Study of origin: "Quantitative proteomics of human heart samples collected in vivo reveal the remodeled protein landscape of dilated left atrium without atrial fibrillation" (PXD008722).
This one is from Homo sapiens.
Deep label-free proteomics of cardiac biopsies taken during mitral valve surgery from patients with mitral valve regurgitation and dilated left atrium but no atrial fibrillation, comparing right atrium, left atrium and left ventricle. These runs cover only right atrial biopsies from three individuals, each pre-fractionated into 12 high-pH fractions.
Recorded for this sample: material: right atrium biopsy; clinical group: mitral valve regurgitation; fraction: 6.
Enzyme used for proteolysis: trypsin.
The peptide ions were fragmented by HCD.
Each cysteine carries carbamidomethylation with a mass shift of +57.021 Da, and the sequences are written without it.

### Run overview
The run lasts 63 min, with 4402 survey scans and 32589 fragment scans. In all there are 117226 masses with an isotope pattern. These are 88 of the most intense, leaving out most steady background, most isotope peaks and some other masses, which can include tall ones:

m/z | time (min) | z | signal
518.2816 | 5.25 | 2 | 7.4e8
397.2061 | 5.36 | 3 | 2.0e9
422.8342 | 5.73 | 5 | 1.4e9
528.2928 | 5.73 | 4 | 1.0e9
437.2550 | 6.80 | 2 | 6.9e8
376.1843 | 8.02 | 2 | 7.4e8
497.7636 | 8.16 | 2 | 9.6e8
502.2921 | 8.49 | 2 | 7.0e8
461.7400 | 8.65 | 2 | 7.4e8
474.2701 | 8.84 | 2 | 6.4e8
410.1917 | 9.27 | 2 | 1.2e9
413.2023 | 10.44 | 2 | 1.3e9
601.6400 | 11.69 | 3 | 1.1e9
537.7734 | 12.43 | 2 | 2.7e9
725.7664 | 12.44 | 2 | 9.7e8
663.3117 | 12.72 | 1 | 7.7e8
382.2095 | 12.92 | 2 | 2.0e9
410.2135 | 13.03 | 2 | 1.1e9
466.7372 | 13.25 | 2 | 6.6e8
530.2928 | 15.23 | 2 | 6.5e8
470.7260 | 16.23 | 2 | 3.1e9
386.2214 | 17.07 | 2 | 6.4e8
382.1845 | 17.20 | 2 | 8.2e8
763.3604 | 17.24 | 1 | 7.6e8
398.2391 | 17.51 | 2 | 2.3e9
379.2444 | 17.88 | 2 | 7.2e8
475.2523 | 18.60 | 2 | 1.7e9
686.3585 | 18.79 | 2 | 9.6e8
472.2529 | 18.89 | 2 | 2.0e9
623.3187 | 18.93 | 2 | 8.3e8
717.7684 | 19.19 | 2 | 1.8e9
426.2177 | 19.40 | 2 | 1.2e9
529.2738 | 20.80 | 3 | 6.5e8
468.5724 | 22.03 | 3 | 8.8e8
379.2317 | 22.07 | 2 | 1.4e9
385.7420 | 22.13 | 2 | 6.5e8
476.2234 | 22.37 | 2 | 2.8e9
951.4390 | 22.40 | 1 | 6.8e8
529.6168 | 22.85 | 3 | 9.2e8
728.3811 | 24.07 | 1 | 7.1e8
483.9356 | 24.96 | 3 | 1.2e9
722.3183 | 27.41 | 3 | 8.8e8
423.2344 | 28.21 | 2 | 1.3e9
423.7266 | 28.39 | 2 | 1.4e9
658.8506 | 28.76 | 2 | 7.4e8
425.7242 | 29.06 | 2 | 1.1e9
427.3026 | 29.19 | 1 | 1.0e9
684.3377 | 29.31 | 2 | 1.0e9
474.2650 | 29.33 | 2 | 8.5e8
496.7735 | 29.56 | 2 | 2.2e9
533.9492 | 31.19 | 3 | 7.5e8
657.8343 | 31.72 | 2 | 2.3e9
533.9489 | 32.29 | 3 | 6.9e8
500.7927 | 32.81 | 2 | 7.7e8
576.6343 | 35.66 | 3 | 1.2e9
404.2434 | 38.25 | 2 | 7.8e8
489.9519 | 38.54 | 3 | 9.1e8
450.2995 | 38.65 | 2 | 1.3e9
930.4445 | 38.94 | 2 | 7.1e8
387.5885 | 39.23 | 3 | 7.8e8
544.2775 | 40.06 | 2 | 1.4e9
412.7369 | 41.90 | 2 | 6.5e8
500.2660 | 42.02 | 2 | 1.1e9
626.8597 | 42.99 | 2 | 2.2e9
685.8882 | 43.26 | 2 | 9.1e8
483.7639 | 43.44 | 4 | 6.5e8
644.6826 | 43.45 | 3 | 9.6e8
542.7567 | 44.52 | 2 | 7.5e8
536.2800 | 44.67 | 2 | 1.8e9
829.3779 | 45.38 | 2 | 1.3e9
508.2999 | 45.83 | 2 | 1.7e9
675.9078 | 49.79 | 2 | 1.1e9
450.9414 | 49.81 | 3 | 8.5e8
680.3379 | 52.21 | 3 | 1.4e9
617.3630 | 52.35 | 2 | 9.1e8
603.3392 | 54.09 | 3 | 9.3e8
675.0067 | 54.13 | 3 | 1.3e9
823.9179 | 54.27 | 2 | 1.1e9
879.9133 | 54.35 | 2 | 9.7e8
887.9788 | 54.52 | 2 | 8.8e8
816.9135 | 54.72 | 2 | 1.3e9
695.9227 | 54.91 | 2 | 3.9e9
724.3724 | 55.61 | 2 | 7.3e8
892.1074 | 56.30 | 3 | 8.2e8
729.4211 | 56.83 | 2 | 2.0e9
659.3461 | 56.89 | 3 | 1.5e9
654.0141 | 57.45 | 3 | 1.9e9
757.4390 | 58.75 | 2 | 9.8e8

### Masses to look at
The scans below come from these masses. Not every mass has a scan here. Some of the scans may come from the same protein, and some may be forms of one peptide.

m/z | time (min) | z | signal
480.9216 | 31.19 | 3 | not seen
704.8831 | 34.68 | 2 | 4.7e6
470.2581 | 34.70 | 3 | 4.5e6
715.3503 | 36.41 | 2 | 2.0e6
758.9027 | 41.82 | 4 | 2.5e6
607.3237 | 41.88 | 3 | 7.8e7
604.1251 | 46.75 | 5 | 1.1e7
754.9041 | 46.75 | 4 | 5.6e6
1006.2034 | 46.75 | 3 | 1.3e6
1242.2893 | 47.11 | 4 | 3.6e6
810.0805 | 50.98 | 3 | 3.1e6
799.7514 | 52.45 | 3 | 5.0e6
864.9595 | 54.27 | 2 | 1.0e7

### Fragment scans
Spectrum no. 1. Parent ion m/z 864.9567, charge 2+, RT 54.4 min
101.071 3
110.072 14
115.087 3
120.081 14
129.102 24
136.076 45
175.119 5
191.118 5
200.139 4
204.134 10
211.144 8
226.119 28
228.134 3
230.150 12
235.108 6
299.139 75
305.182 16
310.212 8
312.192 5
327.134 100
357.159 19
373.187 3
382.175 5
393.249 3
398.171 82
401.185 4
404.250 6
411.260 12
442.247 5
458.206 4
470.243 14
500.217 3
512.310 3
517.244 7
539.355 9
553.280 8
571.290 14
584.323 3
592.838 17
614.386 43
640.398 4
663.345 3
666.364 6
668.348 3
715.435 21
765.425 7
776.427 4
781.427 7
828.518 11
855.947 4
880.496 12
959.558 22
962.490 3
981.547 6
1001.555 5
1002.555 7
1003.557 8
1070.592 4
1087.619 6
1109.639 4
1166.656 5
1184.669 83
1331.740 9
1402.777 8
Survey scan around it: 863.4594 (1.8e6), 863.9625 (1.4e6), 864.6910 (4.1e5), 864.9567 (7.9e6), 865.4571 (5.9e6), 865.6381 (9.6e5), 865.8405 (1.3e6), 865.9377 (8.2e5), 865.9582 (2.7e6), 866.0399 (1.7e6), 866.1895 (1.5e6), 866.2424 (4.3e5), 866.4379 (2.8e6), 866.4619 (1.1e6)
Likeliest peptide: YYAFPQMITPLVTKG
ID confidence: 0.99
Matched peaks: 101.071 -> imm. Q | 120.081 -> imm. F | 136.076 -> imm. Y | 204.134 -> y2 | 211.144 -> int(PL) | 226.119 -> int(PQ) | 230.150 -> int(TK) | 235.108 -> int(YA) | 299.139 -> a2 | 305.182 -> y3 | 310.212 -> int(PLV) | 312.192 -> int(ITP) | 327.134 -> b2 | 357.159 -> int(PQM) | 373.187 -> int(FPQ) | 382.175 -> int(YAF) | 398.171 -> b3 | 404.250 -> y4 | 411.260 -> int(TPLV) | 470.243 -> int(PQMI) | 539.355 -> int(PLVTK) | 571.290 -> int(PQMIT) | 584.323 -> y11-NH3++ | 592.838 -> y11++ | 614.386 -> y6 | 668.348 -> int(PQMITP) | 715.435 -> y7 | 828.518 -> y8 | 855.947 -> precursor-H2O++ | 959.558 -> y9 | 1070.592 -> y10-NH3 | 1087.619 -> y10 | 1166.656 -> y11-H2O | 1184.669 -> y11 | 1331.740 -> y12 | 1402.777 -> y13

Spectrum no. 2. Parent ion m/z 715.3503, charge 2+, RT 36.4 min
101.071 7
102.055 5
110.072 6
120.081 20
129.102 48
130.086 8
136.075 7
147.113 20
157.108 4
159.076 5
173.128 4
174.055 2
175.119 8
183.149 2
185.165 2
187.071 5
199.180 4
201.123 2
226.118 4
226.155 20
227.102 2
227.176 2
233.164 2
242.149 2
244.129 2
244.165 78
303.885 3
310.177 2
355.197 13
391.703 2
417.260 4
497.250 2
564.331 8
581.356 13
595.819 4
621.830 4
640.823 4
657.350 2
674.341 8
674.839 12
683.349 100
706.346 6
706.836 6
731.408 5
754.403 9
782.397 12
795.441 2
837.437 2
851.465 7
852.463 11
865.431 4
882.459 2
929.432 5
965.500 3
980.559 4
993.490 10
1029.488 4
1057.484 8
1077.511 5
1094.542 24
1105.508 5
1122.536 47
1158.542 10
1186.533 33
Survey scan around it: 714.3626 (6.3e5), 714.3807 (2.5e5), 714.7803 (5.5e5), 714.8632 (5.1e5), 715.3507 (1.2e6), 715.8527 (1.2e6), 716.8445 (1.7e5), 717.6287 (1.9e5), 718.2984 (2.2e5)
Likeliest peptide: RLFFW[Dioxidation]M[Oxidation]QEPK
ID confidence: 0.90
Matched peaks: 101.071 -> imm. Q | 102.055 -> imm. E | 120.081 -> imm. F | 129.102 -> y1-H2O | 130.086 -> y1-NH3 | 147.113 -> y1 | 226.155 -> y2-H2O | 244.165 -> y2 | 355.197 -> y3-H2O | 391.703 -> b5++ | 417.260 -> b3 | 564.331 -> b4 | 683.349 -> precursor-CH4SO++ | 706.346 -> precursor-H2O++ | 706.836 -> precursor-NH3++ | 754.403 -> a5 | 782.397 -> b5 | 865.431 -> b6-CH4SO | 929.432 -> b6 | 993.490 -> b7-CH4SO | 1057.484 -> b7 | 1122.536 -> b8-CH4SO | 1158.542 -> a8 | 1186.533 -> b8

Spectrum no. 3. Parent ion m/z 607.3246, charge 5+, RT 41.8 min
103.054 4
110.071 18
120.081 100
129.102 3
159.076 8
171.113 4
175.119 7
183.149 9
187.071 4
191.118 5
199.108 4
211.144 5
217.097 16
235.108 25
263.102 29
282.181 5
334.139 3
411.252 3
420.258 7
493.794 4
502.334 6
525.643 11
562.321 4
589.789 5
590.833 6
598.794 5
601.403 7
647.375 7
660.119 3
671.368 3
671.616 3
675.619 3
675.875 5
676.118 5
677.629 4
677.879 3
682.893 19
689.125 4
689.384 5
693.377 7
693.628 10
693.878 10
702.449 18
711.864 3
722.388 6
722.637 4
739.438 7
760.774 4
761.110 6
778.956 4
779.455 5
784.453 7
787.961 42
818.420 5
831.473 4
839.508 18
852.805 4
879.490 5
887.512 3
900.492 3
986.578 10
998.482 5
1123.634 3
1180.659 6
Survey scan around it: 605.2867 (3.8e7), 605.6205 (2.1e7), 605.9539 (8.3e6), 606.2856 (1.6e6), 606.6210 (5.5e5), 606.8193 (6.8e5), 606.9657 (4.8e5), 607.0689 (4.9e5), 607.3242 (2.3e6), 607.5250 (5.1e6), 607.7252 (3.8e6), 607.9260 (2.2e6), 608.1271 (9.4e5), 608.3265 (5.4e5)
Likeliest peptide: FDAGSGM[Oxidation]ATIRHPTPLALGHFHTVTLLR
ID confidence: 0.99
Matched peaks: 110.071 -> imm. H | 120.081 -> imm. F | 159.076 -> int(DA-CO) | 171.113 -> int(LG) | 175.119 -> y1 | 183.149 -> int(PL-CO) | 187.071 -> int(DA) | 199.108 -> int(PT) | 211.144 -> int(PL) | 235.108 -> a2 | 263.102 -> b2 | 282.181 -> int(PLA) | 334.139 -> b3 | 411.252 -> y7-H2O++ | 420.258 -> y7++ | 493.794 -> y8++ | 502.334 -> y4 | 525.643 -> y14+++ | 562.321 -> y9++ | 590.833 -> y10++ | 601.403 -> y5 | 647.375 -> y11++ | 682.893 -> y12++ | 702.449 -> y6 | 739.438 -> y13++ | 760.774 -> y20+++ | 761.110 -> y20+++ isotope | 778.956 -> y14-H2O++ | 779.455 -> y14-NH3++ | 784.453 -> y21+++ | 787.961 -> y14++ | 839.508 -> y7 | 900.492 -> y25+++ | 986.578 -> y8 | 1123.634 -> y9 | 1180.659 -> y10

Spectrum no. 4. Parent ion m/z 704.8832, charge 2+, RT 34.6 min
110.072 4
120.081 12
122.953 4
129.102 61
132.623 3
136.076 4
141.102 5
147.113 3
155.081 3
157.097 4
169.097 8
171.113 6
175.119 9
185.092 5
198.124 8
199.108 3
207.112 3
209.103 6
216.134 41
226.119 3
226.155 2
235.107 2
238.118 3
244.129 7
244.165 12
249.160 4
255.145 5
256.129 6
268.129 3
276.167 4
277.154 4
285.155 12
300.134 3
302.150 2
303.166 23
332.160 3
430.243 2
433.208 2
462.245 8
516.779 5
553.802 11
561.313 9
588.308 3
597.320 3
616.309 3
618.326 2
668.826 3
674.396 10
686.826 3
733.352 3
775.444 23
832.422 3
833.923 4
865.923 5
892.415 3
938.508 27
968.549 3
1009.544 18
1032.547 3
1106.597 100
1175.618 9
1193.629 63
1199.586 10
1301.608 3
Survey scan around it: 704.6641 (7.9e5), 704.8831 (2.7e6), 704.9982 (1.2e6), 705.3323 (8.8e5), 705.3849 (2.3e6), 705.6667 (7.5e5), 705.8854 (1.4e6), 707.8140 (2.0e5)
Likeliest peptide: SKSPAYTLVWTR
ID confidence: 0.99
Matched peaks: 136.076 -> imm. Y | 141.102 -> int(PA-CO) | 157.097 -> int(SP-CO) | 169.097 -> int(PA) | 175.119 -> y1 | 185.092 -> int(SP) | 198.124 -> b2-H2O | 199.108 -> b2-NH3 | 207.112 -> int(AY-CO) | 216.134 -> b2 | 235.107 -> int(AY) | 238.118 -> int(SPA-H2O) | 256.129 -> int(SPA) | 276.167 -> y2 | 285.155 -> b3-H2O | 303.166 -> b3 | 332.160 -> int(PAY) | 433.208 -> int(PAYT) | 462.245 -> y3 | 553.802 -> y9++ | 561.313 -> y4 | 588.308 -> y10-H2O++ | 597.320 -> y10++ | 616.309 -> b6-H2O | 674.396 -> y5 | 775.444 -> y6 | 938.508 -> y7 | 1009.544 -> y8 | 1106.597 -> y9 | 1175.618 -> y10-H2O | 1193.629 -> y10

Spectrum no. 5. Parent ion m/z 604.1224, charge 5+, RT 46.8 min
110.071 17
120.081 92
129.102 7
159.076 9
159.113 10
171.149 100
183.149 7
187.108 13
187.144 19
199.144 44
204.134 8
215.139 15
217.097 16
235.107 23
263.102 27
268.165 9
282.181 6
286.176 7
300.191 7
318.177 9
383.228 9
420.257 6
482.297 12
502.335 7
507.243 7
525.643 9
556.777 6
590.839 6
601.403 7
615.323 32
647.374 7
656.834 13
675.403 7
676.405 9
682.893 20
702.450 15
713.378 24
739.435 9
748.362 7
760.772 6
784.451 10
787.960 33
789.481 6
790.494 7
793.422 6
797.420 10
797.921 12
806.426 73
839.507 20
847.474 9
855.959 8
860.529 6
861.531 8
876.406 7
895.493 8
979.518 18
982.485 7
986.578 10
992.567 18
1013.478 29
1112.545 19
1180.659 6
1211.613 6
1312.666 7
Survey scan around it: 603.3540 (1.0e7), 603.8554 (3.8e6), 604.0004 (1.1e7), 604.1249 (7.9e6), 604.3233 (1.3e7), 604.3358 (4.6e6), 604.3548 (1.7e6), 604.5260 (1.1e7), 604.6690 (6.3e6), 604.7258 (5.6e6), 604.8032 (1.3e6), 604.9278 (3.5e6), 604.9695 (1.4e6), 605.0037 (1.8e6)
Against scan 3, this peptide measures about 16.01 Da lighter. The peaks in common include scan 3's y10, y11++, y12++, y13++, y14++, y14+++, y20+++ and y21+++.
Likeliest peptide: FDAGSGMATIRHPTPLALGHFHTVTLLR
ID confidence: 0.90
Matched peaks: 110.071 -> imm. H | 120.081 -> imm. F | 235.107 -> a2 | 263.102 -> b2 | 268.165 -> int(ATI-H2O) | 282.181 -> int(PLA) | 286.176 -> int(ATI) | 383.228 -> int(TPLA) | 420.257 -> y7++ | 502.335 -> y4 | 525.643 -> y14+++ | 601.403 -> y5 | 647.374 -> y11++ | 682.893 -> y12++ | 702.450 -> y6 | 739.435 -> y13++ | 760.772 -> y20+++ | 784.451 -> y21+++ | 787.960 -> y14++ | 839.507 -> y7 | 986.578 -> y8 | 1180.659 -> y10

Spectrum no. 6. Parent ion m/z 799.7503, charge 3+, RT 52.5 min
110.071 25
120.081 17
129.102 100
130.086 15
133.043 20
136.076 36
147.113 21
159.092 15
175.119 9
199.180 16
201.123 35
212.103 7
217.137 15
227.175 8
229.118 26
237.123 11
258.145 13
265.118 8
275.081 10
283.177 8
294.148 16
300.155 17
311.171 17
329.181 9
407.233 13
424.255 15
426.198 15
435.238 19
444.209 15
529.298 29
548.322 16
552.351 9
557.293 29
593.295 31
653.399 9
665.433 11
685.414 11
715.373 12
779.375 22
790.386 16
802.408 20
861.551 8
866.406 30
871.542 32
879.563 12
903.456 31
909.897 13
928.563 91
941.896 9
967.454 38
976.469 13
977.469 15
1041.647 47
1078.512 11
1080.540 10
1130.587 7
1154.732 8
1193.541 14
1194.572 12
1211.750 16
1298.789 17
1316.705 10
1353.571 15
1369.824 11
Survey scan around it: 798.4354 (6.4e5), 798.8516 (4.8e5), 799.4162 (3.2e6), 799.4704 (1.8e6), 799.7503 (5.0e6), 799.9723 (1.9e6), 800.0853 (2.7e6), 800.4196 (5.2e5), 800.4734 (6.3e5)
Likeliest peptide: LLKPGGVLTYCNLTSWGELM[Oxidation]K via the M+1 peak
ID confidence: 0.99
Matched peaks: 129.102 -> y1-H2O | 130.086 -> y1-NH3 | 133.043 -> imm. C(cam) | 136.076 -> imm. Y | 147.113 -> y1 | 159.092 -> imm. W | 199.180 -> a2 | 212.103 -> int(PGG) | 227.175 -> b2 | 283.177 -> int(KPG) | 294.148 -> y2 | 300.155 -> int(GEL) | 311.171 -> int(PGGV) | 329.181 -> int(NLT) | 407.233 -> y3 | 424.255 -> int(PGGVL) | 529.298 -> y5-CH4SO | 593.295 -> y5 | 665.433 -> b7 | 715.373 -> y6-CH4SO | 779.375 -> y6 | 802.408 -> y7-CH4SO | 861.551 -> b9-H2O | 866.406 -> y7 | 879.563 -> b9 | 903.456 -> y8-CH4SO | 967.454 -> y8 | 1080.540 -> y9 | 1130.587 -> y10-CH4SO | 1194.572 -> y10 | 1316.705 -> b12

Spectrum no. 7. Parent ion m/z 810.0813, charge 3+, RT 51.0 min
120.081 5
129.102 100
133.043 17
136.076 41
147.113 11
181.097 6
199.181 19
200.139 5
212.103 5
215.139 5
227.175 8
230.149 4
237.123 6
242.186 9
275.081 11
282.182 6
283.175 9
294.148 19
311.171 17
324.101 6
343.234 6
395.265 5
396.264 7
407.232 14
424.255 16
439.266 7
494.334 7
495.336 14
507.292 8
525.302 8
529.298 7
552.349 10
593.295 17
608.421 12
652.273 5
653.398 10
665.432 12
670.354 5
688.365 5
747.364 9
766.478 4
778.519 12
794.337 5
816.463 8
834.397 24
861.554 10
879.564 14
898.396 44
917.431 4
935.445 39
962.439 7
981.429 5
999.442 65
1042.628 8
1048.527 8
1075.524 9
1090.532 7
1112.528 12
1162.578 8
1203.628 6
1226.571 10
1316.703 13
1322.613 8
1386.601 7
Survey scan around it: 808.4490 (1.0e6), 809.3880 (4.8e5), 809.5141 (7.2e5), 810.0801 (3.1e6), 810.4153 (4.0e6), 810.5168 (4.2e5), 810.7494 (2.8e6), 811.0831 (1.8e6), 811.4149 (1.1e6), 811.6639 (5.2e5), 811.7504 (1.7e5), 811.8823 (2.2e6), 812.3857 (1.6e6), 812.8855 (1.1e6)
Likeliest peptide: LLKPGGVLTYCNLTSW[Dioxidation]GELM[Oxidation]K
ID confidence: 0.90
Matched peaks: 129.102 -> y1-H2O | 133.043 -> imm. C(cam) | 136.076 -> imm. Y | 147.113 -> y1 | 199.181 -> a2 | 212.103 -> int(PGG) | 215.139 -> int(LT) | 227.175 -> b2 | 230.149 -> y2-CH4SO | 242.186 -> int(LK) | 275.081 -> int(CN) | 283.175 -> int(KPG) | 294.148 -> y2 | 311.171 -> int(PGGV) | 324.101 -> int(YC) | 343.234 -> y3-CH4SO | 407.232 -> y3 | 424.255 -> int(PGGVL) | 525.302 -> int(PGGVLT) | 529.298 -> y5-CH4SO | 593.295 -> y5 | 665.432 -> b7 | 747.364 -> y6-CH4SO | 778.519 -> b8 | 794.337 -> y6-NH3 | 834.397 -> y7-CH4SO | 861.554 -> b9-H2O | 879.564 -> b9 | 898.396 -> y7 | 935.445 -> y8-CH4SO | 981.429 -> y8-H2O | 999.442 -> y8 | 1042.628 -> b10 | 1048.527 -> y9-CH4SO | 1112.528 -> y9 | 1162.578 -> y10-CH4SO | 1226.571 -> y10 | 1316.703 -> b12 | 1386.601 -> y11

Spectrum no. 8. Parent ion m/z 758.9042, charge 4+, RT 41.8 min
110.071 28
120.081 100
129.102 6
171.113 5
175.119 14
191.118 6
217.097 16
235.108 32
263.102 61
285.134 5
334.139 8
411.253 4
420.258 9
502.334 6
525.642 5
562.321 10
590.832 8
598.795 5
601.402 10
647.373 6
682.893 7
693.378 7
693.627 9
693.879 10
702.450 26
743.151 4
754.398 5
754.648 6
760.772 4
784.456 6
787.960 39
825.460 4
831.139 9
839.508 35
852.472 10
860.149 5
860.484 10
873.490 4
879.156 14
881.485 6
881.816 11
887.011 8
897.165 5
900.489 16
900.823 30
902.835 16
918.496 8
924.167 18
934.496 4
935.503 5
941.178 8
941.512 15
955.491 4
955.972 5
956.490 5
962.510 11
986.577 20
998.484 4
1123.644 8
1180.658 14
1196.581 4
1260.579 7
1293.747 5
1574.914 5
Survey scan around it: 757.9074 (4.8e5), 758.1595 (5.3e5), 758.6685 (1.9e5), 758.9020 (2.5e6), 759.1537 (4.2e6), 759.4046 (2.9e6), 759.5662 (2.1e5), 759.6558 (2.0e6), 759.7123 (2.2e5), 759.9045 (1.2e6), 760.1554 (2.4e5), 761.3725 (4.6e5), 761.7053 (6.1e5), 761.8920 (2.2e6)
The same neutral mass as scan 3, at another charge and at about the same time. Recurring here: scan 3's y10++, y11++, y12++, y14++, y14+++, y20+++, y21+++ and y25+++.
Likeliest peptide: FDAGSGM[Oxidation]ATIRHPTPLALGHFHTVTLLR
ID confidence: 0.99
Matched peaks: 110.071 -> imm. H | 120.081 -> imm. F | 171.113 -> int(LG) | 175.119 -> y1 | 235.108 -> a2 | 263.102 -> b2 | 285.134 -> int(HF) | 334.139 -> b3 | 411.253 -> y7-H2O++ | 420.258 -> y7++ | 502.334 -> y4 | 525.642 -> y14+++ | 562.321 -> y9++ | 590.832 -> y10++ | 601.402 -> y5 | 647.373 -> y11++ | 682.893 -> y12++ | 693.378 -> y26++++ | 693.627 -> y26++++ isotope | 693.879 -> y26++++ 2nd isotope | 702.450 -> y6 | 754.398 -> precursor-H2O++++ | 754.648 -> precursor-NH3++++ | 760.772 -> y20+++ | 784.456 -> y21+++ | 787.960 -> y14++ | 839.508 -> y7 | 852.472 -> y23+++ | 881.485 -> y24+++ | 881.816 -> y24+++ isotope | 887.011 -> y16++ | 900.489 -> y25+++ | 900.823 -> y25+++ isotope | 924.167 -> y26+++ | 962.510 -> y27+++ | 986.577 -> y8 | 1123.644 -> y9 | 1180.658 -> y10 | 1196.581 -> b12-CH4SO | 1260.579 -> b12 | 1293.747 -> y11 | 1574.914 -> y14

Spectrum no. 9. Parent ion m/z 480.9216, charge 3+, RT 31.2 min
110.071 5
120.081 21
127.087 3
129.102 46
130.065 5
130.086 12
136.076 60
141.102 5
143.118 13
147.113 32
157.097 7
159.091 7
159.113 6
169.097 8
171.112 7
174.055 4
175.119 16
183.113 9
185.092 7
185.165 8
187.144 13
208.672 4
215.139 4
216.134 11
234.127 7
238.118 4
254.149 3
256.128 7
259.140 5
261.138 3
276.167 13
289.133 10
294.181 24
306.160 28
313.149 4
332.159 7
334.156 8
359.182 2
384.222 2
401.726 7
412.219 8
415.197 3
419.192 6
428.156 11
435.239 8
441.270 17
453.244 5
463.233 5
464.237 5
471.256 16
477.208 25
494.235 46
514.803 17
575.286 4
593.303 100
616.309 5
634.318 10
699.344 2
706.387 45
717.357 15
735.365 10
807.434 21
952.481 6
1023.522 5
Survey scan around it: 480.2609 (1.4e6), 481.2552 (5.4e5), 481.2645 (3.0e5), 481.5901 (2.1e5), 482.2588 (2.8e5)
Against scan 4, this peptide measures about 31.99 Da heavier. Shared peaks include that scan's b2, y1 and y2. Shifted by that mass: that scan's y3 to 494.235, y4 to 593.303, y5 to 706.387, y6 to 807.434.
Likeliest peptide: SKSPAYTLVW[Dioxidation]TR
ID confidence: 0.90
Matched peaks: 136.076 -> imm. Y | 141.102 -> int(PA-CO) | 157.097 -> int(SP-CO) | 159.091 -> imm. W | 169.097 -> int(PA) | 175.119 -> y1 | 185.092 -> int(SP) | 187.144 -> int(TL-CO) | 215.139 -> int(TL) | 216.134 -> b2 | 238.118 -> int(SPA-H2O) | 256.128 -> int(SPA) | 259.140 -> y2-NH3 | 276.167 -> y2 | 332.159 -> int(PAY) | 359.182 -> b7-H2O++ | 384.222 -> int(KSPA) | 419.192 -> int(VW[Dioxidation]T) | 453.244 -> b5-H2O | 471.256 -> b5 | 477.208 -> y3-NH3 | 494.235 -> y3 | 593.303 -> y4 | 616.309 -> b6-H2O | 634.318 -> b6 | 706.387 -> y5 | 717.357 -> b7-H2O | 735.365 -> b7 | 807.434 -> y6 | 952.481 -> y7-H2O | 1023.522 -> y8-H2O

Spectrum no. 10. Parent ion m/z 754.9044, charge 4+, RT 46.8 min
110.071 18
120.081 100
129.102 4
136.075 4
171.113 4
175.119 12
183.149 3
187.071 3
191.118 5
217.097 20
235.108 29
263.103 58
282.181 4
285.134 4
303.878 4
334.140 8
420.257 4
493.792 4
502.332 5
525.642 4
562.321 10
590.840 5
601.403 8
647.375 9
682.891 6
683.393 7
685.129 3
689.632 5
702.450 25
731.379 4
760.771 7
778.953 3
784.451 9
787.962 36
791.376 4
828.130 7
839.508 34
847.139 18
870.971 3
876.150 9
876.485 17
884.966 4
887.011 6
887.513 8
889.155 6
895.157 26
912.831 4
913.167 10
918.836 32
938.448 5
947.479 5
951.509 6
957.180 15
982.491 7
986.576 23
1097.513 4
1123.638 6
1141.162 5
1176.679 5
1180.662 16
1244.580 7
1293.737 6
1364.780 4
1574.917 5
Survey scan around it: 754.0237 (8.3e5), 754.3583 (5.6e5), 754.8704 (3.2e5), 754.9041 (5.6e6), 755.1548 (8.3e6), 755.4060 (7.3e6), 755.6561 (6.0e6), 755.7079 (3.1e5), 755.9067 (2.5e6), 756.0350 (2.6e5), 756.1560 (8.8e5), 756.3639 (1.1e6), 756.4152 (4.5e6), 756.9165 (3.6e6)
Same neutral mass as scan 5, in a different charge state and at about the same time. Shared peaks include that scan's y8, y10, y11++, y12++, y14++, y14+++, y20+++ and y21+++.
Likeliest peptide: FDAGSGMATIRHPTPLALGHFHTVTLLR
ID confidence: 0.99
Matched peaks: 110.071 -> imm. H | 120.081 -> imm. F | 171.113 -> int(LG) | 175.119 -> y1 | 187.071 -> int(DA) | 235.108 -> a2 | 263.103 -> b2 | 282.181 -> int(PLA) | 285.134 -> int(HF) | 334.140 -> b3 | 420.257 -> y7++ | 493.792 -> y8++ | 502.332 -> y4 | 525.642 -> y14+++ | 562.321 -> y9++ | 601.403 -> y5 | 647.375 -> y11++ | 682.891 -> y12++ | 683.393 -> y12++ isotope | 702.450 -> y6 | 760.771 -> y20+++ | 778.953 -> y14-H2O++ | 784.451 -> y21+++ | 787.962 -> y14++ | 828.130 -> y22+++ | 839.508 -> y7 | 847.139 -> y23+++ | 876.150 -> y24+++ | 876.485 -> y24+++ isotope | 887.011 -> y16++ | 887.513 -> y16++ isotope | 895.157 -> y25+++ | 918.836 -> y26+++ | 947.479 -> b19++ | 957.180 -> y27+++ | 986.576 -> y8 | 1123.638 -> y9 | 1180.662 -> y10 | 1244.580 -> b12 | 1293.737 -> y11 | 1364.780 -> y12 | 1574.917 -> y14

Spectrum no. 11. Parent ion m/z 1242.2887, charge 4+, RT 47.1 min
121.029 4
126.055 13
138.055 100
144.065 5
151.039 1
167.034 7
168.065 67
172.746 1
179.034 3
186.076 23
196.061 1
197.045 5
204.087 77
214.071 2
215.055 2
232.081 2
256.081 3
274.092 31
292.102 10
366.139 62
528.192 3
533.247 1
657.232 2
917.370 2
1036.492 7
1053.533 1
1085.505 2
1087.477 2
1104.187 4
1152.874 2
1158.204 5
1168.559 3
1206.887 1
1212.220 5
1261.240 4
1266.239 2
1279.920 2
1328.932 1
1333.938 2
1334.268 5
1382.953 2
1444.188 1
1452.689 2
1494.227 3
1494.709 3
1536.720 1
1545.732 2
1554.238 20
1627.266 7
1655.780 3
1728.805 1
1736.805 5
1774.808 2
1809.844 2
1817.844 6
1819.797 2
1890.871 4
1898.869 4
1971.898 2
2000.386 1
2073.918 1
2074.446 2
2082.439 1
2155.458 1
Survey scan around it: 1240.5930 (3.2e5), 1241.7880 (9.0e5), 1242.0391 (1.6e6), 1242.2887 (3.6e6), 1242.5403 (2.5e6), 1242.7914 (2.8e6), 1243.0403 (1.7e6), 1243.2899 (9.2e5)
Likeliest peptide: IQGEEIVFHDLN[Glycan:HexNAc4Hex5Fuc1NeuAc1]LTAHGISHCPTCR via the M+2 peak
ID confidence: 0.90
Matched peaks: 138.055 -> HexNAc fragment oxonium | 144.065 -> HexNAc fragment oxonium | 168.065 -> HexNAc-2H2O oxonium | 186.076 -> HexNAc-H2O oxonium | 204.087 -> HexNAc oxonium | 274.092 -> NeuAc-H2O oxonium | 292.102 -> NeuAc oxonium | 366.139 -> HexHexNAc oxonium | 528.192 -> Hex2HexNAc oxonium | 533.247 -> y4 | 657.232 -> HexHexNAcNeuAc oxonium | 917.370 -> y7 | 1036.492 -> b9-NH3 | 1053.533 -> b9 | 1087.477 -> y9 | 1104.187 -> Y2+++ | 1152.874 -> Y2+Fuc+++ | 1158.204 -> Y3+++ | 1168.559 -> b10 | 1212.220 -> Y4+++ | 1266.239 -> Y5+++ | 1452.689 -> Y0++ | 1554.238 -> Y1++ | 1627.266 -> Y1+Fuc++ | 1655.780 -> Y2++ | 1728.805 -> Y2+Fuc++ | 1736.805 -> y15 | 1817.844 -> Y4++ | 1898.869 -> Y5++ | 1971.898 -> y17-NH3

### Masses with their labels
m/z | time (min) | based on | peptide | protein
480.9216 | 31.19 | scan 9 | SKSPAYTLVW[Dioxidation]TR | HSPG2
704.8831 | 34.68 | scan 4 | SKSPAYTLVWTR | HSPG2
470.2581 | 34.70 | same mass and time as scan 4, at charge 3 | SKSPAYTLVWTR | HSPG2
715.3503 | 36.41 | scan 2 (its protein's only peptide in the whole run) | RLFFW[Dioxidation]M[Oxidation]QEPK | ADRM1 (rests on one peptide)
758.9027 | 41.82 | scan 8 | FDAGSGM[Oxidation]ATIRHPTPLALGHFHTVTLLR | HSPG2
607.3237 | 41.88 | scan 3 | FDAGSGM[Oxidation]ATIRHPTPLALGHFHTVTLLR | HSPG2
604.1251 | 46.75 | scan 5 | FDAGSGMATIRHPTPLALGHFHTVTLLR | HSPG2
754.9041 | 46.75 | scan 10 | FDAGSGMATIRHPTPLALGHFHTVTLLR | HSPG2
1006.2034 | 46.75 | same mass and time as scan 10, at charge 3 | FDAGSGMATIRHPTPLALGHFHTVTLLR | HSPG2
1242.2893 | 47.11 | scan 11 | IQGEEIVFHDLN[Glycan:HexNAc4Hex5Fuc1NeuAc1]LTAHGISHCPTCR via the M+2 peak | HSPG2
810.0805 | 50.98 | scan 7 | LLKPGGVLTYCNLTSW[Dioxidation]GELM[Oxidation]K | GAMT
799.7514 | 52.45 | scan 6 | LLKPGGVLTYCNLTSWGELM[Oxidation]K via the M+1 peak | GAMT
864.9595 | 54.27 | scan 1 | YYAFPQMITPLVTKG | GAMT

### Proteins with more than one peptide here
- Scans 1, 6 and 7: 2 peptides of Guanidinoacetate N-methyltransferase (GAMT, Q14353). These scans cover residues 159-179 and 222-236 of its 236 residues.
- Scans 3, 4, 5, 8, 9, 10 and 11: 3 peptides of Basement membrane-specific heparan sulfate proteoglycan core protein (HSPG2, P98160). These scans cover residues 1797-1808, 3737-3764 and 3825-3849 of its 4391 residues.